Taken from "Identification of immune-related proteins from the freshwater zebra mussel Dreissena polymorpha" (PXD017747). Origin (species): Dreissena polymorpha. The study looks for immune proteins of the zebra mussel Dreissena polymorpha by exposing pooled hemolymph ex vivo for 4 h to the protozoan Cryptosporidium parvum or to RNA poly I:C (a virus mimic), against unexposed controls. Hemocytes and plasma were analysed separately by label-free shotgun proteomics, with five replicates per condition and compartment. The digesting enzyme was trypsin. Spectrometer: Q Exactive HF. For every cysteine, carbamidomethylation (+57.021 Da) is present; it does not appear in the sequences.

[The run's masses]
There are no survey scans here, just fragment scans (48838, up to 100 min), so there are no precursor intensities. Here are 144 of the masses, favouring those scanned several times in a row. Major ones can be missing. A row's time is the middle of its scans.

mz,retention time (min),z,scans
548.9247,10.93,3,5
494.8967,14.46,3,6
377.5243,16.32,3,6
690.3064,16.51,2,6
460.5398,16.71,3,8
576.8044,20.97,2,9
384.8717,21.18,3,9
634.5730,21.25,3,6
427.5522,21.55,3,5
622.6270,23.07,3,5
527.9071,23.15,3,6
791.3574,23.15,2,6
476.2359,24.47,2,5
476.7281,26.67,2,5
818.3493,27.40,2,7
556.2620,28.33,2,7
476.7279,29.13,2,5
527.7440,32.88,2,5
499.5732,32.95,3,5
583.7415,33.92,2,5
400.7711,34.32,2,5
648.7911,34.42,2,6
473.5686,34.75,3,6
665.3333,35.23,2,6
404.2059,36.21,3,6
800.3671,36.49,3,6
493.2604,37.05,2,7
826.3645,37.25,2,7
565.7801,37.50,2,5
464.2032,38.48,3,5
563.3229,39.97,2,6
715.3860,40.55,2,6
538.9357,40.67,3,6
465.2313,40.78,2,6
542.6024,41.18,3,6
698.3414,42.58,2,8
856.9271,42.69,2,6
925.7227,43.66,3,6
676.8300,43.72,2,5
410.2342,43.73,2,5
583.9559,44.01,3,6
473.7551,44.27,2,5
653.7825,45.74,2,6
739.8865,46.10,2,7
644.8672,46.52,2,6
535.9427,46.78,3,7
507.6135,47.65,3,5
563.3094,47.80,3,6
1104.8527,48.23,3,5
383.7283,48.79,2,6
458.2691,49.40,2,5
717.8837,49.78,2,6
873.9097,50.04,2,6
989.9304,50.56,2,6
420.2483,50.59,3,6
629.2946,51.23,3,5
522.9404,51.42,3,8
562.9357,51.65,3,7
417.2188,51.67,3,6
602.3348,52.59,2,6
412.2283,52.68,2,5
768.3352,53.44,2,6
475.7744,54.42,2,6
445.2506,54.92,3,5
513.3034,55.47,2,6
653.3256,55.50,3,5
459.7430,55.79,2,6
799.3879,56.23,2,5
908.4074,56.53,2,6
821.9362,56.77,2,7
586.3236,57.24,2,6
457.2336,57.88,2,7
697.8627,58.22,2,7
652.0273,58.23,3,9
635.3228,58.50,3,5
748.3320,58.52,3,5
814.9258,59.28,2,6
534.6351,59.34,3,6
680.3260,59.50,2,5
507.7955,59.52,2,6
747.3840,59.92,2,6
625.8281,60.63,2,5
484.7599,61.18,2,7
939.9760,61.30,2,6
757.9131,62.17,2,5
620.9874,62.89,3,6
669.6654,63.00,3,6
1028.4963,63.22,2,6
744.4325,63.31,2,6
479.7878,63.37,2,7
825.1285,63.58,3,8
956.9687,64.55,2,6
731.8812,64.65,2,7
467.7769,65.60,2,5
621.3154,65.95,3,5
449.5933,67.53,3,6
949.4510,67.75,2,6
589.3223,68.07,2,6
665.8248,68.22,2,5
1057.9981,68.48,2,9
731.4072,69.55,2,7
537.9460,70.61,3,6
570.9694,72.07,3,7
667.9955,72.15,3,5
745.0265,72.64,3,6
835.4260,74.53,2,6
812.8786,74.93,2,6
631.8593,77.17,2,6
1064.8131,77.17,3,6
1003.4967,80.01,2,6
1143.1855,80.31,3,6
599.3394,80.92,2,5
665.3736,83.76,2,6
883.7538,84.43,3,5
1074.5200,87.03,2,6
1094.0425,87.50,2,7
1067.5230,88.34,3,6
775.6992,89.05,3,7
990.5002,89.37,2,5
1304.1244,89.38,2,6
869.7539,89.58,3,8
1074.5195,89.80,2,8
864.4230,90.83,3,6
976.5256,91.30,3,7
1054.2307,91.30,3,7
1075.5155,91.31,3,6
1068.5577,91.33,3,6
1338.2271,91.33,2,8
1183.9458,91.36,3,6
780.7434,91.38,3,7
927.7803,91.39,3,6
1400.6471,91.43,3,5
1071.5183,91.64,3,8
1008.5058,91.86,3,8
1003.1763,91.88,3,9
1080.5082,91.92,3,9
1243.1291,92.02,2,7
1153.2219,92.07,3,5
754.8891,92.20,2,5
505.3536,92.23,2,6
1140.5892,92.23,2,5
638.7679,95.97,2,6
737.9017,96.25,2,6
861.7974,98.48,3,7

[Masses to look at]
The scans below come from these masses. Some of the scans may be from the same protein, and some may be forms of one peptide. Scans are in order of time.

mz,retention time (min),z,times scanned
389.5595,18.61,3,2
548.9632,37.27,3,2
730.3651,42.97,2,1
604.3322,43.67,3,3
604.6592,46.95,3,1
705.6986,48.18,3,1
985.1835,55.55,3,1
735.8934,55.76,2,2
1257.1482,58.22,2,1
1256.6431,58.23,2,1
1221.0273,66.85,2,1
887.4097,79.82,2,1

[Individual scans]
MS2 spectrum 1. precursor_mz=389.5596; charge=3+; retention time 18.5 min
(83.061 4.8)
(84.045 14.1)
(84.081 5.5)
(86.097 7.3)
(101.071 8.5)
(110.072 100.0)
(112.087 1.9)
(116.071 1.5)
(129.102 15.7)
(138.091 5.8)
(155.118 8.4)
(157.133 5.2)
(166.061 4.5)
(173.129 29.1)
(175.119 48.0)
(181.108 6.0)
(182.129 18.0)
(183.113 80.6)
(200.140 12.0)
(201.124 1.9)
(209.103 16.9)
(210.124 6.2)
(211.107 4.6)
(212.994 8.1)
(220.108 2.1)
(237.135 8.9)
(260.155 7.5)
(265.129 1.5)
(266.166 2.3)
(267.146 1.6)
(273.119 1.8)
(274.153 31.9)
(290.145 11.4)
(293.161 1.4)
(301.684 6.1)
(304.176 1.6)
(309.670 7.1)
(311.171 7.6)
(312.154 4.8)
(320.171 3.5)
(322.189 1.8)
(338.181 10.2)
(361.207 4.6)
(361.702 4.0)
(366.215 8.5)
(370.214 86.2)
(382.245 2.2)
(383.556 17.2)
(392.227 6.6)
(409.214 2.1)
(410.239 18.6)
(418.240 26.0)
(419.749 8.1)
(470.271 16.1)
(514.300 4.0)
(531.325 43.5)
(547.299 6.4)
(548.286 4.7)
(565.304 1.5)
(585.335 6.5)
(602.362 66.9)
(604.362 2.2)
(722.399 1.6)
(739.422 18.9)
Peak annotations:
y1 175.12
y2 290.15
y3 418.24
y4 531.33
y4 2+ 266.17
y5 602.36
y5 2+ 301.68
y6 739.42
y6 2+ 370.21
y7 2+ 419.75
y8 2+ 470.27
b5 565.30
y2-NH3 273.12
y4-NH3 514.30
y5-NH3 585.34
y6-NH3 722.40
y6-H2O 2+ 361.21
y6-NH3 2+ 361.70
b2-H2O 210.12
b2-NH3 211.11
b3-H2O 311.17
b3-NH3 312.15
b4-H2O 410.24
b5-H2O 547.30
b5-NH3 548.29
b5-H2O 2+ 274.15
b6-H2O 2+ 309.67
b7-H2O 2+ 366.22
a1 101.07
a2 200.14
precursor-H2O 3+ 383.56
int(VT-CO) 173.13
int(HA-CO) 181.11
int(VT-H2O) 183.11
int(VT) 201.12
int(HA) 209.10
int(VH) 237.14
int(TVH-H2O) 320.17
int(HAL) 322.19
int(TVH) 338.18
immonium Q-NH3 84.05
immonium K-NH3 84.08
immonium L/I 86.10
immonium H 110.07
immonium R-NH3 112.09
Proposed peptide: QVTVHALKDR
Reliability: 0.99
Other candidates: -

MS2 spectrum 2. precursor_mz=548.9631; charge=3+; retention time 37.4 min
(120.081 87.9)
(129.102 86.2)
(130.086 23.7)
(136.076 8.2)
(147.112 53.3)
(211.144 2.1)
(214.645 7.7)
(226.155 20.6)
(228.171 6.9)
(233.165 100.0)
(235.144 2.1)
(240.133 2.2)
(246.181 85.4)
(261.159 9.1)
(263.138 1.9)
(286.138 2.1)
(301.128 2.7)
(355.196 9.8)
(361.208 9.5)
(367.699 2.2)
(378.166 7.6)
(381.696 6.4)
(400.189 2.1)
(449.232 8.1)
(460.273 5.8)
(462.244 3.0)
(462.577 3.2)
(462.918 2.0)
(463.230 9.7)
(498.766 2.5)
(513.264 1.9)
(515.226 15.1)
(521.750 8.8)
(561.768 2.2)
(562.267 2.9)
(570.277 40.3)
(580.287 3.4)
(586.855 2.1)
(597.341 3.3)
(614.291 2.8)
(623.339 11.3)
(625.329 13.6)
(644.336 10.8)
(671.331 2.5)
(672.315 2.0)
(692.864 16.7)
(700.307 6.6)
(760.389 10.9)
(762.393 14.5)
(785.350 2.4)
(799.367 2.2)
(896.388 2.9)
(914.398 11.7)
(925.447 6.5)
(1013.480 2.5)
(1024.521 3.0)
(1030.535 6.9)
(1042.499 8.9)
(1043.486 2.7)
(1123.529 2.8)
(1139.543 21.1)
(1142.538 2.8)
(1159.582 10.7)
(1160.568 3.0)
Peak annotations:
y1 147.11
y2 246.18
y3 361.21
y4 460.27
y5 623.34
y6 760.39
y9 1030.54
y10 1159.58
y10 2+ 580.29
y11 2+ 644.34
y12 2+ 692.86
y12 3+ 462.24
b2 261.16
y1-H2O 129.10
y1-NH3 130.09
y2-H2O 228.17
y10-NH3 1142.54
b4-NH3 2+ 235.14
b5-H2O 597.34
a2 233.17
int(IP) 211.14
int(PK) 226.16
int(YV) 263.14
int(HY) 301.13
int(PKE) 355.20
int(YVD) 378.17
int(HYVD) 515.23
int(PKENGV) 625.33
immonium F 120.08
immonium Y 136.08
y12 3+ 13C 462.58
Proposed peptide: FIPKENGVHYVDVK
Reliability: 0.99
Other candidates: -

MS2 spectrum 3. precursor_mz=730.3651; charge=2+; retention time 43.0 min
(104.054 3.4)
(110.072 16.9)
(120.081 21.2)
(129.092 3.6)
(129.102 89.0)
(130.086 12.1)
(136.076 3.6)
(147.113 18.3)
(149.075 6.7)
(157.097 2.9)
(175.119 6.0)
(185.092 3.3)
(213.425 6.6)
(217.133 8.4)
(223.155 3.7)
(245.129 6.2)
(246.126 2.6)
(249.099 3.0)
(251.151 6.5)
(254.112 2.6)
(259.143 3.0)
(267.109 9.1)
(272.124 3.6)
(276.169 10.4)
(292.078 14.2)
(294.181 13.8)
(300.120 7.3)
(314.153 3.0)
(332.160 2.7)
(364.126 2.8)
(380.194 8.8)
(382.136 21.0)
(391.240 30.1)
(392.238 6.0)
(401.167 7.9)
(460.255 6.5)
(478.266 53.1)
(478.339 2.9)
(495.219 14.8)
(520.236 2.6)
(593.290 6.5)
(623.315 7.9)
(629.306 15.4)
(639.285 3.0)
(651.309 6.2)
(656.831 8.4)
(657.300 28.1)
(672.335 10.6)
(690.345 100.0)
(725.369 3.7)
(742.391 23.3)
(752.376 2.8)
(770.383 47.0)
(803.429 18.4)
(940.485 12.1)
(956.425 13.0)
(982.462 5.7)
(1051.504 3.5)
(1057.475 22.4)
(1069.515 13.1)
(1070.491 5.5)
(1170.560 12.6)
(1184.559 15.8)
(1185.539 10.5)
Peak annotations:
y1 147.11
y2 294.18
y4 478.27
y5 593.29
y6 690.35
y7 803.43
y8 940.49
y10 1184.56
y11 2+ 656.83
b2 276.17
b4 520.24
b5 657.30
b6 770.38
b8 982.46
y1-H2O 129.10
y1-NH3 130.09
y4-H2O 460.26
y6-H2O 672.34
b2-NH3 259.14
b5-H2O 639.29
b6-H2O 752.38
a5 629.31
a6 742.39
int(SP-CO) 157.10
int(SP) 185.09
int(PF-CO) 217.13
int(HI-CO) 223.16
int(PF) 245.13
int(EH-H2O) 249.10
int(HI) 251.15
int(EH) 267.11
int(PDS) 300.12
int(SPF) 332.16
int(DEH-H2O) 364.13
int(EHI) 380.19
int(DEH) 382.14
int(DEHI) 495.22
immonium H 110.07
immonium F 120.08
Proposed peptide: FKDEHIPDSPFK
Reliability: 0.99
Other candidates: -

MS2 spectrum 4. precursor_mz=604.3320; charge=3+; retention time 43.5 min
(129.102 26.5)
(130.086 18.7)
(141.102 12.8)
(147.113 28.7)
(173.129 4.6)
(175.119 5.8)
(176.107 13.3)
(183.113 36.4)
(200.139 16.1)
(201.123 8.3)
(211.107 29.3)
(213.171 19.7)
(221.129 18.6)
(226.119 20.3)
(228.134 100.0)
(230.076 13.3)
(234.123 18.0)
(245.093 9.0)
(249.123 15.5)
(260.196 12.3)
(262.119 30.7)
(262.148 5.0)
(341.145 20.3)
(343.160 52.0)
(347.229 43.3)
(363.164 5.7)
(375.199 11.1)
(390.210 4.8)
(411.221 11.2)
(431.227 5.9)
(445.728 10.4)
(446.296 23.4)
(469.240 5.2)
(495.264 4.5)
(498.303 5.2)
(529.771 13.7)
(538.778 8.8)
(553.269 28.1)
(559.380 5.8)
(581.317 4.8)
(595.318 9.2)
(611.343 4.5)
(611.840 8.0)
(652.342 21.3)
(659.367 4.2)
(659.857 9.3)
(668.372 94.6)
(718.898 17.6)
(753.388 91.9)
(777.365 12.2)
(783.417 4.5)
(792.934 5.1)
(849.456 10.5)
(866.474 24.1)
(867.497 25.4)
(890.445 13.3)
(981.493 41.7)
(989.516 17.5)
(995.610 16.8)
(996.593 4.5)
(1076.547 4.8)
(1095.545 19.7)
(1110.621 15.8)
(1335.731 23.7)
Peak annotations:
y1 147.11
y2 260.20
y3 347.23
y4 446.30
y5 559.38
y8 867.50
y9 995.61
y9 2+ 498.30
y10 1110.62
y12 1335.73
y12 2+ 668.37
y13 2+ 718.90
y15 2+ 849.46
b2 228.13
b3 375.20
y1-H2O 129.10
y1-NH3 130.09
y12-H2O 2+ 659.37
y12-NH3 2+ 659.86
y14-H2O 2+ 783.42
b2-NH3 211.11
a2 200.14
int(SI-CO) 173.13
int(SI-H2O) 183.11
int(SI) 201.12
int(FT-CO) 221.13
int(PQ) 226.12
int(NF-CO) 234.12
int(FT) 249.12
int(NF) 262.12
int(PQD) 341.15
int(NFT) 363.16
int(PQDK) 469.24
Proposed peptide: INFTPQDKGNHIVSIK
Reliability: 0.99
Other candidates: -
Likely also present: INDITVYQSR [z=2] - y1 175.12, y2 262.15, b3 343.16, y3 390.21, y4 553.27, y5 652.34, y6 753.39, y7 866.47, y8 981.49, y9 1095.55

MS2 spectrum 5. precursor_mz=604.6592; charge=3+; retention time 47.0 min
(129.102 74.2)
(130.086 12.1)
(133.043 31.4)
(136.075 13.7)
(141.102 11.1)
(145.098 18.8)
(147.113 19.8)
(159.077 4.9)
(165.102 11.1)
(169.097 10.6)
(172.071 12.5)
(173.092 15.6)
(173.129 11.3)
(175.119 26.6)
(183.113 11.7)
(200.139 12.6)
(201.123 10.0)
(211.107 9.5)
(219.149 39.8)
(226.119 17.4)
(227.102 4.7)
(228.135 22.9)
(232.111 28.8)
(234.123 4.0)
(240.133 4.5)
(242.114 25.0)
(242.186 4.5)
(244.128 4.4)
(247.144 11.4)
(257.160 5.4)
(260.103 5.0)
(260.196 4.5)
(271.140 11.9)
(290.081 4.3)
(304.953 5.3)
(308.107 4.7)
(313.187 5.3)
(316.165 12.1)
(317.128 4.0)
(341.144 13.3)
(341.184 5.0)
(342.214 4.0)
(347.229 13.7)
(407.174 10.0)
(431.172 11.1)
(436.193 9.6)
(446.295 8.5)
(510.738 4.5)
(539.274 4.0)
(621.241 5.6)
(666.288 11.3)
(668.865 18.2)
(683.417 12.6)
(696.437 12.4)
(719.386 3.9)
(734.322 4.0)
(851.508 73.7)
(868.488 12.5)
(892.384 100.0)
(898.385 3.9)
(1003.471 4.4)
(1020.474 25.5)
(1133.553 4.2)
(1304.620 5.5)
Relative to scan 4, the neutral mass is about 0.98 Da heavier. Shared peaks include that scan's b2, y1, y2, y3 and y4. Shifted by that mass, divided by the ion's charge: scan 4's y8 to 868.49, y12 2+ to 668.87, y13 2+ to 719.39.
Peak annotations:
y1 147.11
y2 260.20
y3 347.23
y4 446.30
y6 696.44
y8 868.49
y12 2+ 668.87
y13 2+ 719.39
b2 228.14
y1-H2O 129.10
y1-NH3 130.09
y2-H2O 242.19
b2-NH3 211.11
a2 200.14
Proposed peptide: INFTPQDKGN[Deamidated]HIVSIK
Reliability: 0.95
Other candidates: -

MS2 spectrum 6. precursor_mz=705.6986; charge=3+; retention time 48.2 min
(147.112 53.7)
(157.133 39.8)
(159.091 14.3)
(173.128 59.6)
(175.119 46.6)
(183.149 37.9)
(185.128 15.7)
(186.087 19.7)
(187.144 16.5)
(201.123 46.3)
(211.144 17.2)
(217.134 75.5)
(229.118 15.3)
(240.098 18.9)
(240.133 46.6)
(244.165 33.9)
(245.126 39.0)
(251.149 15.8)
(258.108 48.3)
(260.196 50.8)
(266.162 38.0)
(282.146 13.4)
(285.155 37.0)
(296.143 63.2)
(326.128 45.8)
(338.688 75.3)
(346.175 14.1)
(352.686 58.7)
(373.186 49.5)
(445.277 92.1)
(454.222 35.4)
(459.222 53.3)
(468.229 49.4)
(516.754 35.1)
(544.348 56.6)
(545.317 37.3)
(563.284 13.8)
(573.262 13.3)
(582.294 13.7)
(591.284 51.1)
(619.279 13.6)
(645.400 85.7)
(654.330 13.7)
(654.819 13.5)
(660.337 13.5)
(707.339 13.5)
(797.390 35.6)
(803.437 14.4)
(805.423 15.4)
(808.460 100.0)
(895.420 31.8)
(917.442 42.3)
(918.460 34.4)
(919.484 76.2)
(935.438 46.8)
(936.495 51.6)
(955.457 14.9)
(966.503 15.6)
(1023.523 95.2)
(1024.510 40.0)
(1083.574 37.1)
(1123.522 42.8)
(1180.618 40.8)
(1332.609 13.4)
Peak annotations:
y1 147.11
y2 260.20
y4 445.28
y5 544.35
y6 645.40
y7 808.46
y9 1083.57
y10 1180.62
b2 266.16
b4 454.22
b5 591.28
b5 2+ 296.14
b6 2+ 352.69
b9 935.44
b9 2+ 468.23
b10 2+ 516.75
b12 2+ 654.33
y8-NH3 919.48
b5-H2O 573.26
b9-H2O 917.44
b9-H2O 2+ 459.22
a5 563.28
int(IS-CO) 173.13
int(GQ) 186.09
int(IS) 201.12
int(PF-CO) 217.13
int(PF) 245.13
int(HI) 251.15
int(VGQ) 285.16
int(GMH) 326.13
int(PFQ) 373.19
Proposed peptide: HKGMHISGSPFQYTVGQLK
Reliability: 0.99
Other candidates: -

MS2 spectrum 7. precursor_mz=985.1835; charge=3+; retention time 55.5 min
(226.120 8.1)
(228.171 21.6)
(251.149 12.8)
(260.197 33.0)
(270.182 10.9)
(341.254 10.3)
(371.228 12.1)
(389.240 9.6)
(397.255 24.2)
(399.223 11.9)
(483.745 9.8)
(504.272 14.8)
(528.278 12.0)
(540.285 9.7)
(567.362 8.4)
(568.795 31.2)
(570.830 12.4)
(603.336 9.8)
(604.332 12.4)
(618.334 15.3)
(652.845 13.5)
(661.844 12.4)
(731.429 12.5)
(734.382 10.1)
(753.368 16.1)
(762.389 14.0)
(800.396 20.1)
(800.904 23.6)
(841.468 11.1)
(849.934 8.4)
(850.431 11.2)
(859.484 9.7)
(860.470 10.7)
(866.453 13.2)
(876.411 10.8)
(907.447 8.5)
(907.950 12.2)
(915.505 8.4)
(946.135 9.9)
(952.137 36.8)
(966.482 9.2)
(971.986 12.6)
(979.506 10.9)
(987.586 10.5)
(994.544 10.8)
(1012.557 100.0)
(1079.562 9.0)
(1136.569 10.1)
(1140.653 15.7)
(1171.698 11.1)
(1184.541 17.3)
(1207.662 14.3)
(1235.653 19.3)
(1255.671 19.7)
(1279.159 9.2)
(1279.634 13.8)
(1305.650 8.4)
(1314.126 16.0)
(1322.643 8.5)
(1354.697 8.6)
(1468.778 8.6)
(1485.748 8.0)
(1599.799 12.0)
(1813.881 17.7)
Peak annotations:
y2 260.20
y3 397.26
y5 567.36
y8 915.51
y9 1012.56
y10 1140.65
y10 2+ 570.83
y11 1255.67
y13 1468.78
y18 2+ 994.54
b4 528.28
b6 762.39
b8 966.48
b8 2+ 483.75
b9 1079.56
b9 2+ 540.29
b10 2+ 568.80
b11 1235.65
b11 2+ 618.33
b12 2+ 661.84
b13 1485.75
b14 1599.80
b14 2+ 800.40
b15 2+ 849.93
b16 1813.88
b16 2+ 907.45
b23 2+ 1279.16
b12-NH3 1305.65
b12-H2O 2+ 652.85
a11 1207.66
precursor-NH3 3+ 979.51
int(IH) 251.15
int(LGV) 270.18
b14 2+ 13C 800.90
b15 2+ 13C 850.43
b16 2+ 13C 907.95
Proposed peptide: IEERPHGFLGVSYNVDKPGQYGIHLK
Reliability: 0.99
Other candidates: -

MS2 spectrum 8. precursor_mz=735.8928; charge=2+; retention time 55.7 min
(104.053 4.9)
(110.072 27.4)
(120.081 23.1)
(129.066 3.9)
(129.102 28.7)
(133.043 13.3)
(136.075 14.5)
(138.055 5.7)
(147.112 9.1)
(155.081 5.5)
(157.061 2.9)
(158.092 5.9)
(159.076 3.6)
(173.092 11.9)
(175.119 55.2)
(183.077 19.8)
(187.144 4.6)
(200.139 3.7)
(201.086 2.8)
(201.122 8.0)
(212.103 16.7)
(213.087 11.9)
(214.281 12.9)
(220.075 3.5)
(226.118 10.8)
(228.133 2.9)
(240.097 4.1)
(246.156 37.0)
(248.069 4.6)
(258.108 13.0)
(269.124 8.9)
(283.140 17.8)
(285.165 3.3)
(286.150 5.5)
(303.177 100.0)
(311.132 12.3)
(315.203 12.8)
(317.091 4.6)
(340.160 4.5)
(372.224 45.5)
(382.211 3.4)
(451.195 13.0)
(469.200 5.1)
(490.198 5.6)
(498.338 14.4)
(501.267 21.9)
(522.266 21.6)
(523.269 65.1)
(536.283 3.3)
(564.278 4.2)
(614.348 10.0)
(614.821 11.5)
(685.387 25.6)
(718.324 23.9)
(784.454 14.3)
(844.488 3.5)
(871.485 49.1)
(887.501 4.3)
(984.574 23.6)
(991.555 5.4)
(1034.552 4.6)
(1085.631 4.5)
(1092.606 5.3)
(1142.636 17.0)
Peak annotations: none made
Proposed peptide: unknown

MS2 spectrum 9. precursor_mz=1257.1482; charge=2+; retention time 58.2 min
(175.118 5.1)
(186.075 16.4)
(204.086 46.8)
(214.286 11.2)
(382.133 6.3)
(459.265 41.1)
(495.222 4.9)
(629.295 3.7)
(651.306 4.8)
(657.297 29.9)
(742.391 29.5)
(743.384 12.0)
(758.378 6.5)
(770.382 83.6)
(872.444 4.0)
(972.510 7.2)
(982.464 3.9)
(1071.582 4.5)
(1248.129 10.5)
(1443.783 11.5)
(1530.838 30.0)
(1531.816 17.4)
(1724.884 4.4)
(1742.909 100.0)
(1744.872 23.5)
Peak annotations:
y1 175.12
y5 459.27
y8 758.38
y10 972.51
y11 1071.58
y14 1443.78
y15 1530.84
y17 1742.91
b5 657.30
b6 770.38
b8 982.46
y17-H2O 1724.88
a6 742.39
precursor-NH3 2+ 1248.13
int(DEH) 382.13
int(DEHI) 495.22
Proposed peptide: FKDEHIPDSPFKVTISPDGGVAR picked at isotope +1
Reliability: 0.90
Other candidates: -

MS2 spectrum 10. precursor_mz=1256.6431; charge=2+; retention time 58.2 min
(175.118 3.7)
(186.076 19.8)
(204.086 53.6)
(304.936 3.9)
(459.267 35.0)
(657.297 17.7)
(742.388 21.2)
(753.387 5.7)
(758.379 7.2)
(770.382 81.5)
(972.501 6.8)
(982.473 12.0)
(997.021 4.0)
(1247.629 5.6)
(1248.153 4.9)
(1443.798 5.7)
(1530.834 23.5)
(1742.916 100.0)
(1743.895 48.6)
Against scan 3, the neutral mass is about 1052.56 Da heavier. The peaks in common include that scan's b5, b6 and b8. Shifted by that mass: scan 3's y4 to 1530.83 (y15 here), y6 to 1742.92 (y17 here).
Peak annotations:
y1 175.12
y5 459.27
y8 758.38
y10 972.50
y14 1443.80
y15 1530.83
y17 1742.92
y19 2+ 997.02
b5 657.30
b6 770.38
b8 982.47
a6 742.39
precursor-H2O 2+ 1247.63
precursor-NH3 2+ 1248.15
Proposed peptide: FKDEHIPDSPFKVTISPDGGVAR
Reliability: 0.90
Other candidates: -

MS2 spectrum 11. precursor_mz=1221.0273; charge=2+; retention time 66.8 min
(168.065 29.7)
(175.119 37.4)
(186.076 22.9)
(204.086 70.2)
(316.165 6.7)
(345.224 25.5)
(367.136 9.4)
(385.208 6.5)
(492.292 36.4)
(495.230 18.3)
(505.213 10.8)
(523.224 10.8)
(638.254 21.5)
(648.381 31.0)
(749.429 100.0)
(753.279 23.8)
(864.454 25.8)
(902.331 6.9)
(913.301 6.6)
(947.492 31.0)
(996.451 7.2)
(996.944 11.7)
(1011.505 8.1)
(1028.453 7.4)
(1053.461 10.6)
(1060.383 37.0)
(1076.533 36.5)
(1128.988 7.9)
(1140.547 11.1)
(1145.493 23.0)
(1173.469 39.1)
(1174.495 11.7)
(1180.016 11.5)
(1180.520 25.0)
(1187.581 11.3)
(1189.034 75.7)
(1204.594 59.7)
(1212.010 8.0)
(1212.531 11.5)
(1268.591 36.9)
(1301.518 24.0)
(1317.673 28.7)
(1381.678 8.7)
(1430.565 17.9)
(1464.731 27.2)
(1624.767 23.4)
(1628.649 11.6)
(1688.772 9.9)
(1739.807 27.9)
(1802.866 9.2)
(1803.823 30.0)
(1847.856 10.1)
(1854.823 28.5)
Peak annotations:
y1 175.12
y3 345.22
y4 492.29
y6 648.38
y7 749.43
y8 864.45
y9 1011.51
y10 1140.55
y11 1268.59
y12 1381.68
y14 1688.77
y15 1803.82
y17 2+ 1028.45
y20 2+ 1128.99
b6 523.22
b7 638.25
b8 753.28
b9 913.30
b10 1060.38
b11 1173.47
b12 1301.52
b13 1430.57
y9-CH4SO 947.49
y10-CH4SO 1076.53
y11-CH4SO 1204.59
y12-CH4SO 1317.67
y15-CH4SO 1739.81
y16-CH4SO 1854.82
y17-CH4SO 2+ 996.45
b6-H2O 505.21
a6 495.23
precursor-CH4SO 2+ 1189.03
precursor-H2O 2+ 1212.01
precursor-NH3 2+ 1212.53
int(GGHD) 367.14
y17-CH4SO 2+ 13C 996.94
Proposed peptide: SPSGGHDDCFIQEM[Oxidation]DTGVFGIR
Reliability: 0.99
Other candidates: -

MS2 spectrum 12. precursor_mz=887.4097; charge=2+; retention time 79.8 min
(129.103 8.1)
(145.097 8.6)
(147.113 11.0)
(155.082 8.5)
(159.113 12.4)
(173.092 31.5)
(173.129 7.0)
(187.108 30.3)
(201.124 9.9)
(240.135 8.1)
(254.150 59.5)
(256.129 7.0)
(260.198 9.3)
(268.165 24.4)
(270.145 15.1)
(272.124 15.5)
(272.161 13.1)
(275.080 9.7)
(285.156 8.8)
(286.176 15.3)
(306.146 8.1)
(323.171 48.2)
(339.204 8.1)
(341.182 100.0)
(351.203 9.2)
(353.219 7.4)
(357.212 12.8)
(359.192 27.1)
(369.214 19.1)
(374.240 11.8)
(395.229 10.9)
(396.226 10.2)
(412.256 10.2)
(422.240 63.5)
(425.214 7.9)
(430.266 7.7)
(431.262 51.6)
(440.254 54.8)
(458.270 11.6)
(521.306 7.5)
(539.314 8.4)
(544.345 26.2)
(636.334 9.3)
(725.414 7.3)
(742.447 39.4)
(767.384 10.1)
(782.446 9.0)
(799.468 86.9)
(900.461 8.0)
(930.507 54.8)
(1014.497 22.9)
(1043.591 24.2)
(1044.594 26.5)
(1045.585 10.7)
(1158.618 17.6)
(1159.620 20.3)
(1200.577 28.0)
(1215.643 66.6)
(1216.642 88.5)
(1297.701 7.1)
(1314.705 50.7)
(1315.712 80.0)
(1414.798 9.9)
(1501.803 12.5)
Peak annotations:
y3 425.21
y7 900.46
y8 1014.50
y9 1200.58
Proposed peptide: GECNLWNTFNIYSR
Reliability: 0.90
Other candidates: -
Likely also present: ATVSVVGDIMGPTLGNLK [z=2] - y1 147.11, b2 173.09, y2 260.20, b3 272.16, b4 359.19, y3 374.24, y4 431.26, y5 544.35, y7 742.45, y8 799.47, y9 930.51, y10 1043.59, y11 1158.62, y12 1215.64, y13 1314.71

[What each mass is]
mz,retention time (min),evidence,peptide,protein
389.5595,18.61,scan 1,QVTVHALKDR,Filamin-A (A0A9D4RKE0)
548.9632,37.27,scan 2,FIPKENGVHYVDVK,Filamin-A (A0A9D4RKE0)
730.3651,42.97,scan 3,FKDEHIPDSPFK,Filamin-A (A0A9D4RKE0)
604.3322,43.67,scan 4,INFTPQDKGNHIVSIK,Filamin-A (A0A9D4RKE0)
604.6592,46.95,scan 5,INFTPQDKGN[Deamidated]HIVSIK,Filamin-A (A0A9D4RKE0)
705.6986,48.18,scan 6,HKGMHISGSPFQYTVGQLK,Filamin-A (A0A9D4RKE0)
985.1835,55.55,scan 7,IEERPHGFLGVSYNVDKPGQYGIHLK,Filamin-A (A0A9D4RKE0)
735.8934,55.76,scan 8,not assigned,-
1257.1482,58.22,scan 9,FKDEHIPDSPFKVTISPDGGVAR picked at isotope +1,Filamin-A (A0A9D4RKE0)
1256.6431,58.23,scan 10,FKDEHIPDSPFKVTISPDGGVAR,Filamin-A (A0A9D4RKE0)
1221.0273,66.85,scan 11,SPSGGHDDCFIQEM[Oxidation]DTGVFGIR,Filamin-A (A0A9D4RKE0)
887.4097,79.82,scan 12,GECNLWNTFNIYSR,Filamin-A (A0A9D4RKE0)

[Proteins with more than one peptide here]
- Scans 1, 2, 3, 4, 5, 6, 7, 9, 10, 11 and 12: 9 peptides of Filamin-A (DPMN_032751, A0A9D4RKE0). These scans cover residues 409-443, 460-473, 494-552 and 579-614 of its 916 residues.